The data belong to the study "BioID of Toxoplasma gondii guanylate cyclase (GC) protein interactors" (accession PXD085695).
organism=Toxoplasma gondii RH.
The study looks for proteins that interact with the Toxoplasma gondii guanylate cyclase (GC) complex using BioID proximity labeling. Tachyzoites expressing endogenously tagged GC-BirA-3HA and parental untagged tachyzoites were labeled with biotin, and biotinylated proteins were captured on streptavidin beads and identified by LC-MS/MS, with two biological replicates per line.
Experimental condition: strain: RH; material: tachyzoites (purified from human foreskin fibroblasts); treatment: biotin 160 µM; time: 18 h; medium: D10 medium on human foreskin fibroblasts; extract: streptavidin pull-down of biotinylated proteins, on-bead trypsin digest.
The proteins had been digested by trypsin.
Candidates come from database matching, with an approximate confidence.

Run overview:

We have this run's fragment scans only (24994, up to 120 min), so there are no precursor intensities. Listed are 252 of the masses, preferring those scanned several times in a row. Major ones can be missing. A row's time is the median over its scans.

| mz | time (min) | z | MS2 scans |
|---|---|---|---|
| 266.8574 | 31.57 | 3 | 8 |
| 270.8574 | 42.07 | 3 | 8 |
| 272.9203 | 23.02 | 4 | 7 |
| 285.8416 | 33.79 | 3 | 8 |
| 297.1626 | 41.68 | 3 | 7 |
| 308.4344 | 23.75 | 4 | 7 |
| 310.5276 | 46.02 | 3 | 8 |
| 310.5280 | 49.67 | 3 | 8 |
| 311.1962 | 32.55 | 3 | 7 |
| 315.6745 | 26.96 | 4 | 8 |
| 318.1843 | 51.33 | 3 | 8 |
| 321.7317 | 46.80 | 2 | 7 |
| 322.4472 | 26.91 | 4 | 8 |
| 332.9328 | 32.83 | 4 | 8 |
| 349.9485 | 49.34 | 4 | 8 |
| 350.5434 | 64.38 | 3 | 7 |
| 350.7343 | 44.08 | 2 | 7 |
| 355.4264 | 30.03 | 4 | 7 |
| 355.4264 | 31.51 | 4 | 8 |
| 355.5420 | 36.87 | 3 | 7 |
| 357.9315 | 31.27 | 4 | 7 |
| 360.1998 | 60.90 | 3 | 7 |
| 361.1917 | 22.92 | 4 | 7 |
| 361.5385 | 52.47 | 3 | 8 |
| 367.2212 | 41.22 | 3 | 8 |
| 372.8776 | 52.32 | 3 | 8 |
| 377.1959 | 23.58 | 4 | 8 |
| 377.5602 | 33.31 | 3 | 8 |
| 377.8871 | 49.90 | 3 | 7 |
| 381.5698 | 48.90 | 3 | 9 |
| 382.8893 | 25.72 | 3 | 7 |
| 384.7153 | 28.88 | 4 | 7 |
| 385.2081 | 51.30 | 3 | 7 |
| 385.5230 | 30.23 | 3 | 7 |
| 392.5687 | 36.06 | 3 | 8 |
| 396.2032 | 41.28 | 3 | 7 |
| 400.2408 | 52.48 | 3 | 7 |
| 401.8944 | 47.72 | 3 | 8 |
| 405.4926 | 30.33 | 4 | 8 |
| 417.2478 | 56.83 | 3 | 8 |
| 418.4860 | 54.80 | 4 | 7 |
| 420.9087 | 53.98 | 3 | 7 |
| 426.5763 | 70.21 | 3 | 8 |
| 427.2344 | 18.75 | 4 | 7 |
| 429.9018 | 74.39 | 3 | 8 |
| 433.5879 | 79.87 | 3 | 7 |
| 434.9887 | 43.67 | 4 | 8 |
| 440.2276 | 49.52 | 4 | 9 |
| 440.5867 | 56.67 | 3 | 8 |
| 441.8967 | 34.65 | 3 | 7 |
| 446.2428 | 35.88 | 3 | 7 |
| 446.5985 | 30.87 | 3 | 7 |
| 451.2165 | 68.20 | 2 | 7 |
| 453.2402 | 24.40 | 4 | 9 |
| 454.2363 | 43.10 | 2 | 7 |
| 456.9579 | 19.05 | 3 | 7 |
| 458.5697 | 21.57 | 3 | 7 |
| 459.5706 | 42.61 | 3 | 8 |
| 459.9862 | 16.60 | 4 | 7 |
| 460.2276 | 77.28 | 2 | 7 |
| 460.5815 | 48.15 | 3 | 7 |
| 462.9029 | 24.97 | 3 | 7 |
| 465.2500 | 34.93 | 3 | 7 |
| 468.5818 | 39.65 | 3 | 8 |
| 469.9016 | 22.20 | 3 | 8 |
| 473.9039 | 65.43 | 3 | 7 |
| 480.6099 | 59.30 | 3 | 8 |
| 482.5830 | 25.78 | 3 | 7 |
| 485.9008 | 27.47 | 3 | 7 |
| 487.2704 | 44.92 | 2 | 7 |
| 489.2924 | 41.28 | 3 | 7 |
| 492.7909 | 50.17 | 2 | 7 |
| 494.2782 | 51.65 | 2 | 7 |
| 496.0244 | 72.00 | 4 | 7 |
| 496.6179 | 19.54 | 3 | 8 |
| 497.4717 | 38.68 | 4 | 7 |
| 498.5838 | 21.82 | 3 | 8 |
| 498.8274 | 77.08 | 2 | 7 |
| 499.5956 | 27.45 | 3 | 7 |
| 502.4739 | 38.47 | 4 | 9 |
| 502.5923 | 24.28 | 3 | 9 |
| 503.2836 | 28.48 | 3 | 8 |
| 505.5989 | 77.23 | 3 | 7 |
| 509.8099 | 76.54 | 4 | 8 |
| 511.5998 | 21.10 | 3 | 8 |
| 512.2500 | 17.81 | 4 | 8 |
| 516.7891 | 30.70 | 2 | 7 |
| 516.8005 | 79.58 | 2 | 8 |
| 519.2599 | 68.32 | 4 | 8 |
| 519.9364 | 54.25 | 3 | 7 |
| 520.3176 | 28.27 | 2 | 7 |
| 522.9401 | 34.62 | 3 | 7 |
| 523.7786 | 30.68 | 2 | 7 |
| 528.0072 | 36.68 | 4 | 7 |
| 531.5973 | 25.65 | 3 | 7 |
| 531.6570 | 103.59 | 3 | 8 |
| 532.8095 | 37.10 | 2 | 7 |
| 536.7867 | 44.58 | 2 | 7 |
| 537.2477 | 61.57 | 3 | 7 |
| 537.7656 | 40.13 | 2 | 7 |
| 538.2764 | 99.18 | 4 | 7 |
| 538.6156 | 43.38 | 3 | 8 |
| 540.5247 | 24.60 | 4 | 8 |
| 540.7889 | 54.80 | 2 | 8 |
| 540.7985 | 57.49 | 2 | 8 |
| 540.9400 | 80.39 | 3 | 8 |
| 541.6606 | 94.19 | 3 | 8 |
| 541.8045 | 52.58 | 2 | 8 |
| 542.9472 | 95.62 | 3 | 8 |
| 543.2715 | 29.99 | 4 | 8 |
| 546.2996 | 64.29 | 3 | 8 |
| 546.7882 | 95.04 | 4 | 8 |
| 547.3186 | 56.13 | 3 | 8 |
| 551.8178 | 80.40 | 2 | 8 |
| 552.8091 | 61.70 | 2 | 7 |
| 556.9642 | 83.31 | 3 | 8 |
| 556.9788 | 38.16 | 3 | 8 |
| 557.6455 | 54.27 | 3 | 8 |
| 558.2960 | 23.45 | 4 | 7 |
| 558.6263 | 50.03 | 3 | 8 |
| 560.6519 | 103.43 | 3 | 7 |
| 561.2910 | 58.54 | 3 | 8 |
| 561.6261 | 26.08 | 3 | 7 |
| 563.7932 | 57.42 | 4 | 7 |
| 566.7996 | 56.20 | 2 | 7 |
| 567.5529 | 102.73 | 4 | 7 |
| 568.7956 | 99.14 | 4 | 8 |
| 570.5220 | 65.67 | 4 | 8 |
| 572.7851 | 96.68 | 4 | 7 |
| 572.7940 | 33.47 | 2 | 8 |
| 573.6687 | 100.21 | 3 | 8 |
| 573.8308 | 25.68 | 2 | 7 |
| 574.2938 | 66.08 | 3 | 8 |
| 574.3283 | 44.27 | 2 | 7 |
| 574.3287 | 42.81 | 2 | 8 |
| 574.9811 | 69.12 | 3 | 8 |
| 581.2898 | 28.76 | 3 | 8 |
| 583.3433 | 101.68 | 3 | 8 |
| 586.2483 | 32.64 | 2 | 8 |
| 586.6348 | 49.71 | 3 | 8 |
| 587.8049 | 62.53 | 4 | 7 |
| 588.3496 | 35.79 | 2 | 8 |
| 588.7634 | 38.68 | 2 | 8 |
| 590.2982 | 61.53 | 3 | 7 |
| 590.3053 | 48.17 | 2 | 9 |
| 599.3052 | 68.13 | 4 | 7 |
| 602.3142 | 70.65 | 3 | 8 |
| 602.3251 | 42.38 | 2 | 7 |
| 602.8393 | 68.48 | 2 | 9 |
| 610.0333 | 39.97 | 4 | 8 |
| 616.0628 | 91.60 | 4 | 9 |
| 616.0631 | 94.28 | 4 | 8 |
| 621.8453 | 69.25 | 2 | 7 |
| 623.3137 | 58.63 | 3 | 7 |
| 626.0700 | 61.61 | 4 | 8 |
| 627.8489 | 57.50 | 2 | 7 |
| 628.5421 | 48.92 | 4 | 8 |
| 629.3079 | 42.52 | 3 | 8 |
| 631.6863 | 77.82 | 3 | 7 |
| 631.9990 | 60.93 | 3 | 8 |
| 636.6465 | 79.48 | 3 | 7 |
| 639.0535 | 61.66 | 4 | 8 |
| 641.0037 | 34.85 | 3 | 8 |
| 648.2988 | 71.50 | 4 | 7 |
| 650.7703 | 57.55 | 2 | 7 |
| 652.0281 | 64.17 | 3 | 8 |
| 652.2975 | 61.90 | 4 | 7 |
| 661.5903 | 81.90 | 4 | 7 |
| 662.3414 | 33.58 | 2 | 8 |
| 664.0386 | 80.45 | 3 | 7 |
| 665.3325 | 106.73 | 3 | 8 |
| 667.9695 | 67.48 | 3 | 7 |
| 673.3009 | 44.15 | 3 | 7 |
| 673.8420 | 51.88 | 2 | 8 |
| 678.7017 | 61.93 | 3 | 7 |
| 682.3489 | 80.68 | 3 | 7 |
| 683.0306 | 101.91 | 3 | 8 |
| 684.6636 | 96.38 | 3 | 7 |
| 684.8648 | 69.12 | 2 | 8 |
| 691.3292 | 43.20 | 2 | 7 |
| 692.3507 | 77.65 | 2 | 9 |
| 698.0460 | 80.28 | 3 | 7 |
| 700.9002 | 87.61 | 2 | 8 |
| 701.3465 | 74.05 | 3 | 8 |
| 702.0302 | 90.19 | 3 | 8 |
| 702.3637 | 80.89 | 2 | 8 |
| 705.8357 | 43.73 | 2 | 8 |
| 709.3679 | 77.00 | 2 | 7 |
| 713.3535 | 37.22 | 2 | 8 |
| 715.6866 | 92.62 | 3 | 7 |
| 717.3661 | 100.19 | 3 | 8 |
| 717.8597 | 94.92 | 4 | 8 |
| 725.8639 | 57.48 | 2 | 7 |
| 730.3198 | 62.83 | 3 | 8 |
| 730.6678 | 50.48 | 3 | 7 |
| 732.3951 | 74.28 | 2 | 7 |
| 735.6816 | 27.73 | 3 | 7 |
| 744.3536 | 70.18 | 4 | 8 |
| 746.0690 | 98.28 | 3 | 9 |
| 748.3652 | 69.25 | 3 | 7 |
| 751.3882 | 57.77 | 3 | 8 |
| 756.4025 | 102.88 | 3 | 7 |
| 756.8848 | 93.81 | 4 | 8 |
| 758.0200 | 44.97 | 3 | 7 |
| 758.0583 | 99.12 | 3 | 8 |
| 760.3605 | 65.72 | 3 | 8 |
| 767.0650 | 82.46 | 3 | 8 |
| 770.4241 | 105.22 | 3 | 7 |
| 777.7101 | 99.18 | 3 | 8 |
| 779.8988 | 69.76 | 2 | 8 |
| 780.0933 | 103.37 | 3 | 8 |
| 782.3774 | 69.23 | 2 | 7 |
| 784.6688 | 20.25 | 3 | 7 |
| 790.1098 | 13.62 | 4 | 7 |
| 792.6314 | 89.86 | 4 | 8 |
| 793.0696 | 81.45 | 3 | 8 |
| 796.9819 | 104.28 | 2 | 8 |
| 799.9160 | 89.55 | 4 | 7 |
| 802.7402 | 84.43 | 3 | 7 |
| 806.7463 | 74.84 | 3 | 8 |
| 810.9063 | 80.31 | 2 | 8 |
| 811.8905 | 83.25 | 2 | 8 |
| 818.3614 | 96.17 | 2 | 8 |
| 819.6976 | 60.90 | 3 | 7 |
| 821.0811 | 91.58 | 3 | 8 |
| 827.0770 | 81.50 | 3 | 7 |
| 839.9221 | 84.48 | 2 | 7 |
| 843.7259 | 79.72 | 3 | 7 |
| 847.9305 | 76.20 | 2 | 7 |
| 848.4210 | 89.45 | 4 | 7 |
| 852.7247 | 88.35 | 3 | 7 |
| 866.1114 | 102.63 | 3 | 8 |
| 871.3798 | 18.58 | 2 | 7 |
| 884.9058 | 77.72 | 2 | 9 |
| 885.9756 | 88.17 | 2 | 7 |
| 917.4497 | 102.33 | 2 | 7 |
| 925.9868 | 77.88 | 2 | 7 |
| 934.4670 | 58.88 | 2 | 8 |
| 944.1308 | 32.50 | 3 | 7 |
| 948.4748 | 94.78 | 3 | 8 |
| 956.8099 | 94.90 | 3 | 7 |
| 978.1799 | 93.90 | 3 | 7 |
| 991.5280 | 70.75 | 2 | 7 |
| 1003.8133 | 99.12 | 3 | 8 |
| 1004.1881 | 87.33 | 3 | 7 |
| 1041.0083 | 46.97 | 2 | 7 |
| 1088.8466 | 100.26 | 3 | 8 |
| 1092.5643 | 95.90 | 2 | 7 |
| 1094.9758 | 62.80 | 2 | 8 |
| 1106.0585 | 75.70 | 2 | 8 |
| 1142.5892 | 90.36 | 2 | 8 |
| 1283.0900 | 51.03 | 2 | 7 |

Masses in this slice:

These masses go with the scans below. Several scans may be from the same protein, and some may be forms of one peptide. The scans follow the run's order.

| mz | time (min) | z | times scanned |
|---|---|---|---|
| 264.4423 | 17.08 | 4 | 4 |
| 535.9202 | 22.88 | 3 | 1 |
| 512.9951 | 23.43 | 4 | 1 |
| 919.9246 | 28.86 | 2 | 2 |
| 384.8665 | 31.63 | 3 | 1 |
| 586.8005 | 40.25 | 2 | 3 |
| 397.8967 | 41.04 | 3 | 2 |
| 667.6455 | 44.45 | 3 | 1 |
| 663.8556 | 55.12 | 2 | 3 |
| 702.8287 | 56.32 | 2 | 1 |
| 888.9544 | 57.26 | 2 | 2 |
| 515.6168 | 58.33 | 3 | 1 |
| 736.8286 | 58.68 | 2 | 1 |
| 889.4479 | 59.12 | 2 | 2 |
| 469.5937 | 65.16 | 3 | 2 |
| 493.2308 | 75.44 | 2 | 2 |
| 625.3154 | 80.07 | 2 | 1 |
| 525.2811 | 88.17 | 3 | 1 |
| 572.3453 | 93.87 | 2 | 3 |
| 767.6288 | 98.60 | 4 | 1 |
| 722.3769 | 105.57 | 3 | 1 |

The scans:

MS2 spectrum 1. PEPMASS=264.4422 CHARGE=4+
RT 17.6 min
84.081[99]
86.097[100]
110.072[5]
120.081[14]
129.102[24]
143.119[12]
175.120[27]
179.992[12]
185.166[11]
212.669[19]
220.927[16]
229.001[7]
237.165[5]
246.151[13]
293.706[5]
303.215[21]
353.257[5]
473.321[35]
Labelled peaks: no ion series assigned
Rank 1: not identified

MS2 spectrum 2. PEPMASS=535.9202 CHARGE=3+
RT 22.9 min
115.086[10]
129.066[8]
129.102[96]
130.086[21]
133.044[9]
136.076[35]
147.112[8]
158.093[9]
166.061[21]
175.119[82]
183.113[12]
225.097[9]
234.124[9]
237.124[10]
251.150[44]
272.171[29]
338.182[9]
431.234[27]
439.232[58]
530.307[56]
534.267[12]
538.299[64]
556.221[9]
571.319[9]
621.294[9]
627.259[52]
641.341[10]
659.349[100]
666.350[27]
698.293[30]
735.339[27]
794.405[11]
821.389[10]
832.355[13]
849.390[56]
Labelled peaks: 175.119: y1 | 439.232: y3 | 538.299: y4 | 666.350: y5 | 794.405: y6 | 251.150: b2 | 338.182: b3 | 556.221: b5 | 627.259: b6 | 698.293: b7 | 158.093: y1-NH3 | 225.097: internal HS | 136.076: Y immonium
Rank 1: IHSDCAANQQVTYR
How sure: 0.99
Other contenders: nothing close

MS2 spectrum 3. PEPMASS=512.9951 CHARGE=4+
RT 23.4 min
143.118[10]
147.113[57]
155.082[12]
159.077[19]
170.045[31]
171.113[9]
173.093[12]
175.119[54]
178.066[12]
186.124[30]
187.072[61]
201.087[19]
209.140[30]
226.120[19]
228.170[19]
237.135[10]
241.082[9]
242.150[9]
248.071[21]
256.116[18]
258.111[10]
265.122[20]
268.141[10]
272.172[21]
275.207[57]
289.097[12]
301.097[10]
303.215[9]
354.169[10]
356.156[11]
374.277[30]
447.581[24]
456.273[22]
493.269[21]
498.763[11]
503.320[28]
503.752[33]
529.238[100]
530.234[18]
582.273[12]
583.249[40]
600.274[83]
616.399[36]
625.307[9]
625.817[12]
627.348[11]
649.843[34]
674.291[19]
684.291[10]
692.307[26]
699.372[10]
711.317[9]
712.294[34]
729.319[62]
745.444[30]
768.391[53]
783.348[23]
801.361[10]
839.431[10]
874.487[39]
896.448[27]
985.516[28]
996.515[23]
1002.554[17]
Labelled peaks: 147.113: y1 | 275.207: y2 | 374.277: y3 | 503.320: y4 | 616.399: y5 | 745.444: y6 | 874.487: y7 | 1002.554: y8 | 625.307: y10 2+ | 529.238: b4 | 265.122: b4 2+ | 600.274: b5 | 729.319: b6 | 985.516: y8-NH3 | 493.269: y8-NH3 2+ | 268.141: b2-NH3 | 256.116: b4-H2O 2+ | 582.273: b5-H2O | 583.249: b5-NH3 | 711.317: b6-H2O | 712.294: b6-NH3 | 356.156: b6-H2O 2+ | 159.077: internal AS | 173.093: internal AE-CO | 187.072: internal DA | 201.087: internal AE | 228.170: internal VK | 248.071: internal SC[+57.0215] | 258.111: internal QE | 289.097: internal C[+57.0215]Q
Rank 1: QREDAEASC[+57.0215]QEELEVKK
How sure: 0.99
Other contenders: nothing close

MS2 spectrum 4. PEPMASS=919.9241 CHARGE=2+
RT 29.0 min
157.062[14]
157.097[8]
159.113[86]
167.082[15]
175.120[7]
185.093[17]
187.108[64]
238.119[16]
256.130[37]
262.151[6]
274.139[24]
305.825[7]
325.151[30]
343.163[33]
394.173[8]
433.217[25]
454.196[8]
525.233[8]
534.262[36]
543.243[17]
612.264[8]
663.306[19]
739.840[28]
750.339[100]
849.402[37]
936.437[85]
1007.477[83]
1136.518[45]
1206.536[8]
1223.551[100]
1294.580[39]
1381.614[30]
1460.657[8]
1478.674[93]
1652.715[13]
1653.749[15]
Labelled peaks: 175.120: y1 | 262.151: y2 | 433.217: y4 | 534.262: y5 | 663.306: y6 | 750.339: y7 | 849.402: y8 | 936.437: y9 | 1007.477: y10 | 1136.518: y11 | 1223.551: y12 | 1294.580: y13 | 1381.614: y14 | 1478.674: y15 | 739.840: y15 2+ | 187.108: b2 | 274.139: b3 | 1206.536: y12-NH3 | 1460.657: y15-H2O | 256.130: b3-H2O | 343.163: b4-H2O | 159.113: a2 | 157.097: internal SP-CO | 167.082: internal SP-H2O | 185.093: internal SP | 543.243: internal PSASEA
Rank 1: SVSSPSASEASVSETGNSR
How sure: 0.99
Other contenders: nothing close

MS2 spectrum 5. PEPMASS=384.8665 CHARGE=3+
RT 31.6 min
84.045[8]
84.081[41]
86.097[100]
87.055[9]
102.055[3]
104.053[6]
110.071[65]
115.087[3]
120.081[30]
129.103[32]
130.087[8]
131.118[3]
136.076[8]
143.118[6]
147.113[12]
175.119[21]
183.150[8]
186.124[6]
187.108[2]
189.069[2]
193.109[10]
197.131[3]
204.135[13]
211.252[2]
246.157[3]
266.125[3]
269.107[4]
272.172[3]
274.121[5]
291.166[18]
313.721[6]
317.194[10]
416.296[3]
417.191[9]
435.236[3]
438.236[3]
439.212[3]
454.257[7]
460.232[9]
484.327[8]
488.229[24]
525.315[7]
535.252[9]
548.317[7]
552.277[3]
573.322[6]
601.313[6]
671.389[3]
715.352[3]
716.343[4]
Labelled peaks: 147.113: y1 | 204.135: y2 | 291.166: y3 | 438.236: y4 | 552.277: y5 | 417.191: b3 | 488.229: b4 | 601.313: b5 | 715.352: b6 | 129.103: y1-H2O | 130.087: y1-NH3 | 186.124: y2-H2O | 187.108: y2-NH3 | 535.252: y5-NH3 | 460.232: a4 | 573.322: a5 | 84.045: E-H2O immonium | 84.081: K-NH3 immonium | 86.097: L/I immonium | 87.055: N immonium | 102.055: E immonium | 104.053: M immonium | 120.081: F immonium
Rank 1: MREALNFSGK
How sure: 0.99
Other contenders: nothing close

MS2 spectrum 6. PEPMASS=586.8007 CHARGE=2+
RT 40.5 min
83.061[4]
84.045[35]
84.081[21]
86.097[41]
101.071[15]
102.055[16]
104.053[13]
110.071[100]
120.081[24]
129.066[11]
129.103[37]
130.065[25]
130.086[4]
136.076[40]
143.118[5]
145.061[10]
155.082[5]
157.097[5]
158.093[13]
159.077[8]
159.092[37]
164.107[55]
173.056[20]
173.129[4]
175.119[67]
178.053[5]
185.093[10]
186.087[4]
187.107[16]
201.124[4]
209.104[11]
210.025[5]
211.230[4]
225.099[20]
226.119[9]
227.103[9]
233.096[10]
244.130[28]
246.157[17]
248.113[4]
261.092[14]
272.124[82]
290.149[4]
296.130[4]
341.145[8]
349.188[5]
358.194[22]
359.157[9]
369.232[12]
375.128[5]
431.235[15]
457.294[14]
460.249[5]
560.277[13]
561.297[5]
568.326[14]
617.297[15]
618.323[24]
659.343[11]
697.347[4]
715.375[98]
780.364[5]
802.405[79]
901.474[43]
Labelled peaks: 175.119: y1 | 290.149: y2 | 460.249: y4 | 561.297: y5 | 618.323: y6 | 715.375: y7 | 358.194: y7 2+ | 802.405: y8 | 901.474: y9 | 173.056: b2 | 272.124: b3 | 158.093: y1-NH3 | 349.188: y7-H2O 2+ | 145.061: a2 | 244.130: a3 | 129.103: internal GV-CO | 155.082: internal PG | 157.097: internal GV | 159.077: internal GT | 185.093: internal SP | 187.107: internal VS | 86.097: L/I immonium
Rank 1: DGVVSPGTGLDR
How sure: 0.99
Other contenders: nothing close

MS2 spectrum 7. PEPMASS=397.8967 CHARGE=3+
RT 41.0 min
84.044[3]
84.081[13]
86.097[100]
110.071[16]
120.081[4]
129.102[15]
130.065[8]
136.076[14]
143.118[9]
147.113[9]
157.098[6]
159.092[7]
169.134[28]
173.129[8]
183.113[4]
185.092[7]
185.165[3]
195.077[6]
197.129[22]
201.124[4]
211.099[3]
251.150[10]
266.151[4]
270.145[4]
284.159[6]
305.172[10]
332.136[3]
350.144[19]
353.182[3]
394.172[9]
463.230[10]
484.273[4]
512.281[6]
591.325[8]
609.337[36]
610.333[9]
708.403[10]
Labelled peaks: 147.113: y1 | 512.281: y4 | 609.337: y5 | 305.172: y5 2+ | 708.403: y6 | 201.124: b2 | 484.273: b5 | 129.102: y1-H2O | 591.325: y5-H2O | 183.113: b2-H2O | 270.145: b3-H2O | 173.129: a2 | 157.098: internal SP-CO | 169.134: internal PV-CO | 185.092: internal SP | 197.129: internal PV | 251.150: internal HL | 266.151: internal SPV-H2O | 284.159: internal SPV | 350.144: internal PDH | 463.230: internal PDHL | 84.081: K-NH3 immonium | 86.097: L/I immonium | 110.071: H immonium
Rank 1: LSSPVVPDHLK
How sure: 0.99
Other contenders: nothing close

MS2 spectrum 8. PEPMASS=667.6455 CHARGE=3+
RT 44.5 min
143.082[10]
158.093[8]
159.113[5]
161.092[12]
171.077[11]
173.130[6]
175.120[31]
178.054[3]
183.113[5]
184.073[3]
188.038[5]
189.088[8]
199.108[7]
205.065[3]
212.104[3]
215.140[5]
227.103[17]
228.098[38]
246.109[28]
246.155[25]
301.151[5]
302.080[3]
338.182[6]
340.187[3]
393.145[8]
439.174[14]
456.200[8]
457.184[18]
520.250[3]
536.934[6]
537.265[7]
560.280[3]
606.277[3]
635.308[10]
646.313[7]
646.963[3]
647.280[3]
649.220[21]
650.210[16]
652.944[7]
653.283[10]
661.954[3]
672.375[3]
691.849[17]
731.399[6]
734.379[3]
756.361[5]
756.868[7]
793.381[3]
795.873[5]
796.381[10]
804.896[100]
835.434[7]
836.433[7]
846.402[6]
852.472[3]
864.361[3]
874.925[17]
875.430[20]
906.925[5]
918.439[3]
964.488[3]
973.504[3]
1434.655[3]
Labelled peaks: 175.120: y1 | 852.472: y7 | 635.308: y10 2+ | 691.849: y11 2+ | 804.896: y13 2+ | 906.925: y15 2+ | 189.088: b2 | 246.109: b3 | 393.145: b4 | 158.093: y1-NH3 | 672.375: y6-NH3 | 964.488: y8-NH3 | 796.381: y13-NH3 2+ | 874.925: y15-CH4SO 2+ | 171.077: b2-H2O | 228.098: b3-H2O | 161.092: a2 | 646.313: parent-CH4SO 3+ | 199.108: internal PE-CO | 205.065: internal GM[+15.9949] | 215.140: internal TL | 227.103: internal PE | 340.187: internal PEI | 875.430: y15-CH4SO 2+ M+1
Rank 1: TSGM[+15.9949]PEIC[+57.0215]QEYSGTLRR
How sure: 0.99
Other contenders: nothing close

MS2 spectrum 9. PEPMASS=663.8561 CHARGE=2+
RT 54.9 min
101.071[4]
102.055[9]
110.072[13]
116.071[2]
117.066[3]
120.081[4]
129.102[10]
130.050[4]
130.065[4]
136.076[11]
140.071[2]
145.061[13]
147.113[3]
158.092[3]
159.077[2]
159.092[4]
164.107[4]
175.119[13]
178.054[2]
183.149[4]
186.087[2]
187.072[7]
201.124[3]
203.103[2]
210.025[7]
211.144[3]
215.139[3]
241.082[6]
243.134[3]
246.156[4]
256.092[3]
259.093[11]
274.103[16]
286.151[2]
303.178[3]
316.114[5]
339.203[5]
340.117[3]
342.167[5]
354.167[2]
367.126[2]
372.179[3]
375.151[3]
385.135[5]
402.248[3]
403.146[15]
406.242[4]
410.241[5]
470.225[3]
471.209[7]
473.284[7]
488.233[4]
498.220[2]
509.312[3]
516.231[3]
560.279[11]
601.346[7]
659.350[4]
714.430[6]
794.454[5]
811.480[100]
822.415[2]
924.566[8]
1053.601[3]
Labelled peaks: 175.119: y1 | 303.178: y2 | 402.248: y3 | 473.284: y4 | 601.346: y5 | 714.430: y6 | 811.480: y7 | 406.242: y7 2+ | 924.566: y8 | 1053.601: y9 | 145.061: b2 | 274.103: b3 | 403.146: b4 | 516.231: b5 | 158.092: y1-NH3 | 286.151: y2-NH3 | 794.454: y7-NH3 | 256.092: b3-H2O | 385.135: b4-H2O | 498.220: b5-H2O | 117.066: a2 | 375.151: a4 | 488.233: a5 | 159.077: internal GE-CO | 183.149: internal LP-CO | 187.072: internal GE | 211.144: internal LP | 215.139: internal EL-CO | 241.082: internal EE-H2O | 243.134: internal EL | 259.093: internal EE | 316.114: internal GEE | 339.203: internal PLQ | 354.167: internal EEL-H2O | 372.179: internal EEL | 410.241: internal PLQA | 509.312: internal PLQAV | 101.071: Q immonium | 102.055: E immonium
Rank 1: SGEELPLQAVQR
How sure: 0.99
Other contenders: nothing close

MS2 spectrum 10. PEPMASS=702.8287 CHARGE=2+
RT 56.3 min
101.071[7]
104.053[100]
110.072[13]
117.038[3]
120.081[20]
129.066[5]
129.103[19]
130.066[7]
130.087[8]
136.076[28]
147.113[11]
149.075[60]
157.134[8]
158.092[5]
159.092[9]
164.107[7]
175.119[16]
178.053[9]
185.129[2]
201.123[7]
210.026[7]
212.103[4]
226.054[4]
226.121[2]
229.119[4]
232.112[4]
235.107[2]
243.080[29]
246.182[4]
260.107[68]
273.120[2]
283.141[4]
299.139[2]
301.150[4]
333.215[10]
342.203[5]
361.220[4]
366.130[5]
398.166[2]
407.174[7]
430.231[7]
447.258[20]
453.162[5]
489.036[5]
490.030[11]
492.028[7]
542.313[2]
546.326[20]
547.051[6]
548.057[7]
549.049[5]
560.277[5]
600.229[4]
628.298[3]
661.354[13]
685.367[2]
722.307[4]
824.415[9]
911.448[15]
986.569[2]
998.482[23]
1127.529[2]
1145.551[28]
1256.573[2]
Labelled peaks: 147.113: y1 | 246.182: y2 | 333.215: y3 | 447.258: y4 | 546.326: y5 | 661.354: y6 | 824.415: y7 | 911.448: y8 | 998.482: y9 | 1145.551: y10 | 260.107: b2 | 407.174: b3 | 129.103: y1-H2O | 130.087: y1-NH3 | 430.231: y4-NH3 | 1256.573: y11-NH3 | 628.298: y11-H2O 2+ | 243.080: b2-NH3 | 232.112: a2 | 235.107: internal FS | 283.141: internal VNS-H2O | 301.150: internal VNS | 366.130: internal SYD | 453.162: internal SSYD | 101.071: Q immonium | 104.053: M immonium | 120.081: F immonium | 136.076: Y immonium
Rank 1: MQFSSYDVNSVK
How sure: 0.99
Other contenders: nothing close

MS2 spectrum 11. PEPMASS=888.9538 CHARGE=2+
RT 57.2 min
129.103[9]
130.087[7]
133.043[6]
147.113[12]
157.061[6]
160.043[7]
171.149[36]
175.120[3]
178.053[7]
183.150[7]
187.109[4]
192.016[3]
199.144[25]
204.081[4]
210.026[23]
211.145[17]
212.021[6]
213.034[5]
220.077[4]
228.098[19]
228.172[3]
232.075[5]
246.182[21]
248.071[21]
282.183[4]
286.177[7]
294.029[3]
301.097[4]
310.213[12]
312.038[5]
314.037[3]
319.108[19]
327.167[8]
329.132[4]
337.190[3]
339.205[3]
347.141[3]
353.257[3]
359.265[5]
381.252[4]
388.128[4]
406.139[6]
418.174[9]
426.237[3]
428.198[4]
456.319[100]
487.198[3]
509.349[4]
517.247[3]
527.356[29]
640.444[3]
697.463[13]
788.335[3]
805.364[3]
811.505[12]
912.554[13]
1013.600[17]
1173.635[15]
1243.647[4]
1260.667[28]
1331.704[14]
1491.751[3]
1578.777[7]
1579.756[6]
Labelled peaks: 147.113: y1 | 246.182: y2 | 359.265: y3 | 456.319: y4 | 527.356: y5 | 640.444: y6 | 697.463: y7 | 811.505: y8 | 912.554: y9 | 1013.600: y10 | 1173.635: y11 | 1260.667: y12 | 1331.704: y13 | 1578.777: y15 | 199.144: b2 | 286.177: b3 | 517.247: b5 | 129.103: y1-H2O | 130.087: y1-NH3 | 228.172: y2-H2O | 1243.647: y12-NH3 | 428.198: b4-H2O | 171.149: a2 | 183.150: internal PL-CO | 187.109: internal VS | 204.081: internal C[+57.0215]A-CO | 211.145: internal PL | 220.077: internal SC[+57.0215]-CO | 232.075: internal C[+57.0215]A | 248.071: internal SC[+57.0215] | 282.183: internal LAP | 301.097: internal SC[+57.0215]A-H2O | 310.213: internal PLV | 319.108: internal SC[+57.0215]A | 339.205: internal GLAP | 347.141: internal VSC[+57.0215] | 381.252: internal APLV | 406.139: internal SC[+57.0215]AS | 418.174: internal VSC[+57.0215]A | 133.043: C(cam) immonium
Rank 1: VVSC[+57.0215]ASC[+57.0215]TTNGLAPLVK
How sure: 0.99
Other contenders: nothing close

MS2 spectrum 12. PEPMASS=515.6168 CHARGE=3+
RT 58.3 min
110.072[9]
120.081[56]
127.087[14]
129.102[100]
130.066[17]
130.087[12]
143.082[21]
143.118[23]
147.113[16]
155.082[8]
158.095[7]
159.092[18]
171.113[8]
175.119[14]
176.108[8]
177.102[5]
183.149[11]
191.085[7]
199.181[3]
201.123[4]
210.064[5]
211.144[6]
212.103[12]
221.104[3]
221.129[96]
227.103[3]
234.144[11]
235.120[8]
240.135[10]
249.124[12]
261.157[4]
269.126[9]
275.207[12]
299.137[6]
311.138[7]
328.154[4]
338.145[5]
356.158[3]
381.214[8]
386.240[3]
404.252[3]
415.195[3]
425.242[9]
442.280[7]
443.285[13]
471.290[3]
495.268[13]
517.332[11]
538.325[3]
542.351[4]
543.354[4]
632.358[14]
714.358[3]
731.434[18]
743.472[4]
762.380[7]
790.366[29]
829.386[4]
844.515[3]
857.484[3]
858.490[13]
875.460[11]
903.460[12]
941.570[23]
Labelled peaks: 147.113: y1 | 275.207: y2 | 404.252: y3 | 517.332: y4 | 632.358: y5 | 731.434: y6 | 844.515: y7 | 941.570: y8 | 471.290: y8 2+ | 249.124: b2 | 129.102: y1-H2O | 130.087: y1-NH3 | 386.240: y3-H2O | 221.129: a2 | 269.126: internal GPN | 299.137: internal PNS | 356.158: internal GPNS | 425.242: internal PIVD | 538.325: internal PIVDI | 120.081: F immonium
Rank 1: TFGPNSPIVDIEKK
How sure: 0.99
Other contenders: nothing close

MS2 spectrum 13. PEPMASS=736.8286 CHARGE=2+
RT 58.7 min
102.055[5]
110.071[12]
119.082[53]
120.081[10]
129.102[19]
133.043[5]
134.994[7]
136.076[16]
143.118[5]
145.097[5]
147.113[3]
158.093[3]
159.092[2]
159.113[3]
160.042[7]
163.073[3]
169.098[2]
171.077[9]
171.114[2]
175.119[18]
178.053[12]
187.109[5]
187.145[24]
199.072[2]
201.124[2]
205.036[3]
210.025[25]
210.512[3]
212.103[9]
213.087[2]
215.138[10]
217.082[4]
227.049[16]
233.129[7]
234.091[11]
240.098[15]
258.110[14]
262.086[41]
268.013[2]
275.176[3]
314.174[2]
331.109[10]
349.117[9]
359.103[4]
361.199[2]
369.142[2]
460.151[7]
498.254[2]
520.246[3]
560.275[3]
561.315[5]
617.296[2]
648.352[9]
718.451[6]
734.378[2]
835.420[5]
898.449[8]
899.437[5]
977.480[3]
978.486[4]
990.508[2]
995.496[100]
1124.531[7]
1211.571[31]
Labelled peaks: 175.119: y1 | 361.199: y2 | 561.315: y4 | 648.352: y5 | 898.449: y7 | 995.496: y8 | 498.254: y8 2+ | 1124.531: y9 | 1211.571: y10 | 262.086: b2 | 349.117: b3 | 158.093: y1-NH3 | 977.480: y8-H2O | 331.109: b3-H2O | 460.151: b4-H2O | 234.091: a2 | 199.072: internal SE-H2O | 201.124: internal SL | 217.082: internal SE | 102.055: E immonium | 133.043: C(cam) immonium | 136.076: Y immonium | 159.092: W immonium
Rank 1: TC[+57.0215]SEPYSSSLWR
How sure: 0.99
Other contenders: nothing close

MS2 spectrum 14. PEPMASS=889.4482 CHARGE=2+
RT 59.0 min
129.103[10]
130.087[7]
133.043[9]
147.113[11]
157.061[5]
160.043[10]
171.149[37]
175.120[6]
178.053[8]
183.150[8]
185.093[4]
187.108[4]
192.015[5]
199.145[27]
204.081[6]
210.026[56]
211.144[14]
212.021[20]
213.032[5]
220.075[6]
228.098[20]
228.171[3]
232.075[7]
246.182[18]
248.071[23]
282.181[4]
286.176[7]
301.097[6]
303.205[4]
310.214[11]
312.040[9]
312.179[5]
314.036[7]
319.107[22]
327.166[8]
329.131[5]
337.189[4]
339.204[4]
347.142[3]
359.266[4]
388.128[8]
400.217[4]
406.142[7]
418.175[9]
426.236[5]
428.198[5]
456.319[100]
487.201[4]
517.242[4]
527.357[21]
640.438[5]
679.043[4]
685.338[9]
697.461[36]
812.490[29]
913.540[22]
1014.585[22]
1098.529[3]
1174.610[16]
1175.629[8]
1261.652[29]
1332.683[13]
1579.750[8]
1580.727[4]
Compared with scan 11, this peptide measures about 0.99 Da heavier. Recurring here: that scan's b5, y1, y2, y3, y4, y5, y6 and y7. Moved by the same mass: that scan's y8 to 812.490, y9 to 913.540, y10 to 1014.585, y11 to 1174.610, y12 to 1261.652.
Labelled peaks: 147.113: y1 | 246.182: y2 | 359.266: y3 | 456.319: y4 | 527.357: y5 | 640.438: y6 | 697.461: y7 | 812.490: y8 | 913.540: y9 | 1014.585: y10 | 1174.610: y11 | 1261.652: y12 | 1332.683: y13 | 1579.750: y15 | 199.145: b2 | 286.176: b3 | 517.242: b5 | 129.103: y1-H2O | 130.087: y1-NH3 | 228.171: y2-H2O | 428.198: b4-H2O | 171.149: a2 | 183.150: internal PL-CO | 187.108: internal VS | 204.081: internal C[+57.0215]A-CO | 211.144: internal PL | 220.075: internal SC[+57.0215]-CO | 232.075: internal C[+57.0215]A | 248.071: internal SC[+57.0215] | 282.181: internal LAP | 301.097: internal SC[+57.0215]A-H2O | 310.214: internal PLV | 319.107: internal SC[+57.0215]A | 329.131: internal VSC[+57.0215]-H2O | 339.204: internal GLAP | 347.142: internal VSC[+57.0215] | 406.142: internal SC[+57.0215]AS | 418.175: internal VSC[+57.0215]A | 133.043: C(cam) immonium
Rank 1: VVSC[+57.0215]ASC[+57.0215]TTN[+0.9840]GLAPLVK
How sure: 0.99
Other contenders: nothing close

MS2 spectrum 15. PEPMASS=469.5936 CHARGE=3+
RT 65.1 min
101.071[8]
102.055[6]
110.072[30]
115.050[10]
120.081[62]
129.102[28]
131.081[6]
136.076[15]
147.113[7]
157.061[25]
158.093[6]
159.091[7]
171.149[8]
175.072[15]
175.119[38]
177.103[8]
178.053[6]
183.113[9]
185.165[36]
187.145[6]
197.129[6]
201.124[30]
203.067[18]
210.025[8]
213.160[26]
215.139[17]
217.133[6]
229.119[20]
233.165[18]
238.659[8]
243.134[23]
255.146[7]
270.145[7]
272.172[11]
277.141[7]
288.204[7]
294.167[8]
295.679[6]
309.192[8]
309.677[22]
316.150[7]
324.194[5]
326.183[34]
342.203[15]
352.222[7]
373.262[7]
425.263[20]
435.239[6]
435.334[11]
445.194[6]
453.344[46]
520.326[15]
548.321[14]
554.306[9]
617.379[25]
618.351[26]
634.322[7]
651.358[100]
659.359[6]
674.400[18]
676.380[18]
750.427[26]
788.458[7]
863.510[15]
Labelled peaks: 175.119: y1 | 288.204: y2 | 425.263: y3 | 554.306: y4 | 651.358: y5 | 326.183: y5 2+ | 750.427: y6 | 863.510: y7 | 203.067: b2 | 316.150: b3 | 445.194: b4 | 158.093: y1-NH3 | 175.072: a2 | 324.194: internal LEV-H2O | 342.203: internal LEV | 102.055: E immonium | 110.072: H immonium
Rank 1: SDLEVIVPEHLR
How sure: 0.99
Other contenders: nothing close

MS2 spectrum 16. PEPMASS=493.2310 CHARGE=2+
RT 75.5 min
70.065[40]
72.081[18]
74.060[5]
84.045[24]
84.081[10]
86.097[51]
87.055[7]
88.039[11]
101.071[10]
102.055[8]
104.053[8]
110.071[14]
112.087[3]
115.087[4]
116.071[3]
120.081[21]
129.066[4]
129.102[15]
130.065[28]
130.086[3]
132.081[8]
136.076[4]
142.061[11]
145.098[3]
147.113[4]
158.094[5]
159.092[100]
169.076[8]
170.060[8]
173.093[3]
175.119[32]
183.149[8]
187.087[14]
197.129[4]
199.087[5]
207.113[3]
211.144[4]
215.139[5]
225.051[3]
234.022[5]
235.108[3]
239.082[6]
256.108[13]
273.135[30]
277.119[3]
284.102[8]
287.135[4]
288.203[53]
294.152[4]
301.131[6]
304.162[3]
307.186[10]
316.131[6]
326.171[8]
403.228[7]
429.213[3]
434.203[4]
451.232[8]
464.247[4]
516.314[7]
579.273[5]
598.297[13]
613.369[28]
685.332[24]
Labelled peaks: 175.119: y1 | 304.162: y2 | 451.232: y3 | 598.297: y4 | 685.332: y5 | 301.131: b2 | 158.094: y1-NH3 | 287.135: y2-NH3 | 434.203: y3-NH3 | 284.102: b2-NH3 | 87.055: a1 | 273.135: a2 | 84.045: E-H2O immonium | 102.055: E immonium | 112.087: R-NH3 immonium | 120.081: F immonium | 159.092: W immonium
Rank 1: NWSFFER
How sure: 0.99
Other contenders: nothing close

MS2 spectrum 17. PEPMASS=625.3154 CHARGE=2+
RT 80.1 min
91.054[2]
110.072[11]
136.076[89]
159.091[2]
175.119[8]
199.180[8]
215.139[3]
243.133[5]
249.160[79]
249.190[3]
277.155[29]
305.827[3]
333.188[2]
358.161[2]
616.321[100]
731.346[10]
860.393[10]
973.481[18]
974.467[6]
Labelled peaks: 175.119: y1 | 333.188: y3 | 616.321: y5 | 860.393: y7 | 973.481: y8 | 277.155: b2 | 974.467: b8 | 249.160: a2 | 215.139: internal LE-CO | 243.133: internal LE | 358.161: internal LED | 136.076: Y immonium | 159.091: W immonium
Rank 1: YLLEDPWGTR
How sure: 0.99
Other contenders: nothing close

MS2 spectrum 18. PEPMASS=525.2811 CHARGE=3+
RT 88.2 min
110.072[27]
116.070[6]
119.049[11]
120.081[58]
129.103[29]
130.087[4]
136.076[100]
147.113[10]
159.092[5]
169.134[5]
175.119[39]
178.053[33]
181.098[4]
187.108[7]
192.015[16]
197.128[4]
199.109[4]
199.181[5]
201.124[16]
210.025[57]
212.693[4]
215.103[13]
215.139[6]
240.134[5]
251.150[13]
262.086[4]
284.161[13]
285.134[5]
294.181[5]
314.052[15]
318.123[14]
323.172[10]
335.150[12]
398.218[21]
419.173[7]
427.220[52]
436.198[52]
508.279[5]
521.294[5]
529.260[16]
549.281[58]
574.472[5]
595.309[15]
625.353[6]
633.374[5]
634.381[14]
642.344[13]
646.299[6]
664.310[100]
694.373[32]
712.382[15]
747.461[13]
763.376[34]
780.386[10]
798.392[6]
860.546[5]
Labelled peaks: 175.119: y1 | 335.150: y2 | 436.198: y3 | 549.281: y4 | 664.310: y5 | 763.376: y6 | 197.128: b2 | 625.353: b6 | 712.382: b7 | 318.123: y2-NH3 | 419.173: y3-NH3 | 646.299: y5-H2O | 508.279: b5-H2O | 694.373: b7-H2O | 169.134: a2 | 427.220: internal PTLD
Rank 1: VPTLDVSVVDLTC[+57.0215]R
How sure: 0.99
Other contenders: nothing close

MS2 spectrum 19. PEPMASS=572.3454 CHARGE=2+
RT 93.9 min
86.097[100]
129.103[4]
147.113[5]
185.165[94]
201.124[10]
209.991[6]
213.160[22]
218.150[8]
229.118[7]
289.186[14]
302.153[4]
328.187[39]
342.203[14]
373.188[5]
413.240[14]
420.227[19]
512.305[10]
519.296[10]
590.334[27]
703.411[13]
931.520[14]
Labelled peaks: 147.113: y1 | 218.150: y2 | 289.186: y3 | 420.227: y4 | 519.296: y5 | 590.334: y6 | 703.411: y7 | 931.520: y9 | 213.160: b2 | 328.187: b3 | 129.103: y1-H2O | 201.124: y2-NH3 | 185.165: a2 | 229.118: internal DL | 302.153: internal AVM | 342.203: internal DLI | 373.188: internal AVMA | 413.240: internal DLIA | 86.097: L/I immonium
Rank 1: LVDLIAVMAAK
How sure: 0.99
Other contenders: nothing close

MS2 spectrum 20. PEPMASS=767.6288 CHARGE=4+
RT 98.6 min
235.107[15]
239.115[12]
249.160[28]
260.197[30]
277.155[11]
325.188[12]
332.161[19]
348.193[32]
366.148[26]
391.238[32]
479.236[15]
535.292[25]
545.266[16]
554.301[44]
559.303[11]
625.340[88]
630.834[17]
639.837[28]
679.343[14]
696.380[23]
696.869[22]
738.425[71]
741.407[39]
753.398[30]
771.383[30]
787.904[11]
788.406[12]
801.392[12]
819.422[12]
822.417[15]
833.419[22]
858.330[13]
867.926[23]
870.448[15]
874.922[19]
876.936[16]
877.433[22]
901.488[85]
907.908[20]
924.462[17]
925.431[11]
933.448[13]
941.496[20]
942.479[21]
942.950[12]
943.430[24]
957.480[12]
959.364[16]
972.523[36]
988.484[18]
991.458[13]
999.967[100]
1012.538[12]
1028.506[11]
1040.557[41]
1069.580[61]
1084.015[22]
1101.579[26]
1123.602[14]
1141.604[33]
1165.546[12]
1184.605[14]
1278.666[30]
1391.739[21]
Labelled peaks: 260.197: y2 | 391.238: y3 | 554.301: y4 | 625.340: y5 | 738.425: y6 | 901.488: y7 | 972.523: y8 | 1069.580: y9 | 535.292: y9 2+ | 1184.605: y10 | 559.303: b5 | 771.383: b7 | 870.448: b8 | 941.496: b9 | 1040.557: b10 | 1141.604: b11 | 1278.666: b12 | 639.837: b12 2+ | 1391.739: b13 | 696.380: b13 2+ | 753.398: b14 2+ | 833.419: b15 2+ | 876.936: b16 2+ | 999.967: b18 2+ | 1084.015: b20 2+ | 1165.546: b21 2+ | 924.462: b9-NH3 | 1123.602: b11-H2O | 630.834: b12-H2O 2+ | 867.926: b16-H2O 2+ | 933.448: b17-H2O 2+ | 991.458: b18-NH3 2+ | 235.107: internal AY | 239.115: internal TH | 249.160: internal YI-CO | 277.155: internal YI | 332.161: internal PAY | 348.193: internal AYI | 366.148: internal AYM | 479.236: internal IAYM | 679.343: internal PAYIAY | 877.433: b16 2+ M+1
Rank 1: IAMSRPDVAVTHINC[+57.0215]SMDPAYIAYMLK
How sure: 0.99
Other contenders: nothing close

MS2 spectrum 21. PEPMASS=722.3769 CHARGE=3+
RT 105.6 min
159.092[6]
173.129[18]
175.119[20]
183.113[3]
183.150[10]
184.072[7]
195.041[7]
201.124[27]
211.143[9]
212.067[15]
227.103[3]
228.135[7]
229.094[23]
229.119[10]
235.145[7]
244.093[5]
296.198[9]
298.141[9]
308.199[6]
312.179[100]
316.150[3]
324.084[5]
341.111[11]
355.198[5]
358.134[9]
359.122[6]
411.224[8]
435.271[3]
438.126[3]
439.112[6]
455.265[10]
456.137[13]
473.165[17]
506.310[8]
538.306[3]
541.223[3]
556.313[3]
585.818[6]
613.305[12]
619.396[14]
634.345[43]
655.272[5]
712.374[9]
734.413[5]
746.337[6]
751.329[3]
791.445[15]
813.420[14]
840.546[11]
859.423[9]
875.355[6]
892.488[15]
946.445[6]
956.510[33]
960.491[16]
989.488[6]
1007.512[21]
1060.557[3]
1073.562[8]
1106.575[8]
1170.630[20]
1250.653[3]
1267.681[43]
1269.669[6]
Labelled peaks: 175.119: y1 | 435.271: y3 | 506.310: y4 | 619.396: y5 | 734.413: y6 | 791.445: y7 | 892.488: y8 | 1007.512: y9 | 1106.575: y10 | 201.124: b2 | 946.445: b8 | 989.488: y9-H2O | 183.113: b2-H2O | 813.420: b7-H2O | 173.129: a2 | 298.141: internal VDT-H2O | 316.150: internal VDT | 355.198: internal PEK | 746.337: internal PEKFED
Rank 1: ISPEKFEDIVDTGDIALFR
How sure: 0.99
Other contenders: nothing close
Probably mixed in: NNEDISIIPPLFTVSVDHR (3+, m/z 722.71): 229.094: b2 | 312.179: y2 | 358.134: b3 | 473.165: b4 | 613.305: y5 | 712.374: y6 | 960.491: y8 | 1170.630: y10 | 1267.681: y11

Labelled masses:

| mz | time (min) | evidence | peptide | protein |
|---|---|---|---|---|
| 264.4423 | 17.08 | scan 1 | unknown | - |
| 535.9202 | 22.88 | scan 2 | IHSDCAANQQVTYR | - |
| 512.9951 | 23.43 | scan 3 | QREDAEASC[+57.0215]QEELEVKK | Cleft lip and palate transmembrane protein 1 (Clptm1) protein (B6KVA6) |
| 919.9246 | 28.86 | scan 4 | SVSSPSASEASVSETGNSR | Cleft lip and palate transmembrane protein 1 (Clptm1) protein (B6KVA6) |
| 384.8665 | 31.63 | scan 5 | MREALNFSGK | Cleft lip and palate transmembrane protein 1 (Clptm1) protein (B6KVA6) |
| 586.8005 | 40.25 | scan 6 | DGVVSPGTGLDR | Glyceraldehyde-3-phosphate dehydrogenase (V5BMS8) |
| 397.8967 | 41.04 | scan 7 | LSSPVVPDHLK | Cleft lip and palate transmembrane protein 1 (Clptm1) protein (B6KVA6) |
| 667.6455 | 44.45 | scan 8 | TSGM[+15.9949]PEIC[+57.0215]QEYSGTLRR | - |
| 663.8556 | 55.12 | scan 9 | SGEELPLQAVQR | Cleft lip and palate transmembrane protein 1 (Clptm1) protein (B6KVA6) |
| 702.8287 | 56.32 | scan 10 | MQFSSYDVNSVK | Cleft lip and palate transmembrane protein 1 (Clptm1) protein (B6KVA6) |
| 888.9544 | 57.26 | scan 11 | VVSC[+57.0215]ASC[+57.0215]TTNGLAPLVK | Glyceraldehyde-3-phosphate dehydrogenase (V5BMS8) |
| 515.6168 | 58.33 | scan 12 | TFGPNSPIVDIEKK | Cleft lip and palate transmembrane protein 1 (Clptm1) protein (B6KVA6) |
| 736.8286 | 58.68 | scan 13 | TC[+57.0215]SEPYSSSLWR | Uncharacterized protein (A0A125YJX6) |
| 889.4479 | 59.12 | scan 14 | VVSC[+57.0215]ASC[+57.0215]TTN[+0.9840]GLAPLVK | Glyceraldehyde-3-phosphate dehydrogenase (V5BMS8) |
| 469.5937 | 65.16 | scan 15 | SDLEVIVPEHLR | Cleft lip and palate transmembrane protein 1 (Clptm1) protein (B6KVA6) |
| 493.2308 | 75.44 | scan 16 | NWSFFER | Cleft lip and palate transmembrane protein 1 (Clptm1) protein (B6KVA6) |
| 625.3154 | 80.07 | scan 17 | YLLEDPWGTR | Cleft lip and palate transmembrane protein 1 (Clptm1) protein (B6KVA6) |
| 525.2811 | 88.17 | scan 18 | VPTLDVSVVDLTC[+57.0215]R | Glyceraldehyde-3-phosphate dehydrogenase (V5BMS8) |
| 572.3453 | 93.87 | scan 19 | LVDLIAVMAAK | Glyceraldehyde-3-phosphate dehydrogenase (V5BMS8) |
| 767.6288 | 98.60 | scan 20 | IAMSRPDVAVTHINC[+57.0215]SMDPAYIAYMLK | Glyceraldehyde-3-phosphate dehydrogenase (V5BMS8) |
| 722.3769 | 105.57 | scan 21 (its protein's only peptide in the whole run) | ISPEKFEDIVDTGDIALFR | PH domain protein (V4YLW8) (rests on one peptide) |

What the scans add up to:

- Scans 3, 4, 5, 7, 9, 10, 12, 15, 16 and 17: 10 peptides of Cleft lip and palate transmembrane protein 1 (Clptm1) protein (BN1205_105140, B6KVA6). These scans cover residues 111-127, 130-141, 157-179, 184-193, 234-247, 320-331, 440-458 and 601-617 of its 619 residues.
- Scans 6, 11, 14, 18, 19 and 20: 5 peptides of Glyceraldehyde-3-phosphate dehydrogenase (BN1205_016300, V5BMS8). These scans cover residues 663-689, 792-808, 881-894 and 970-992 of its 995 residues.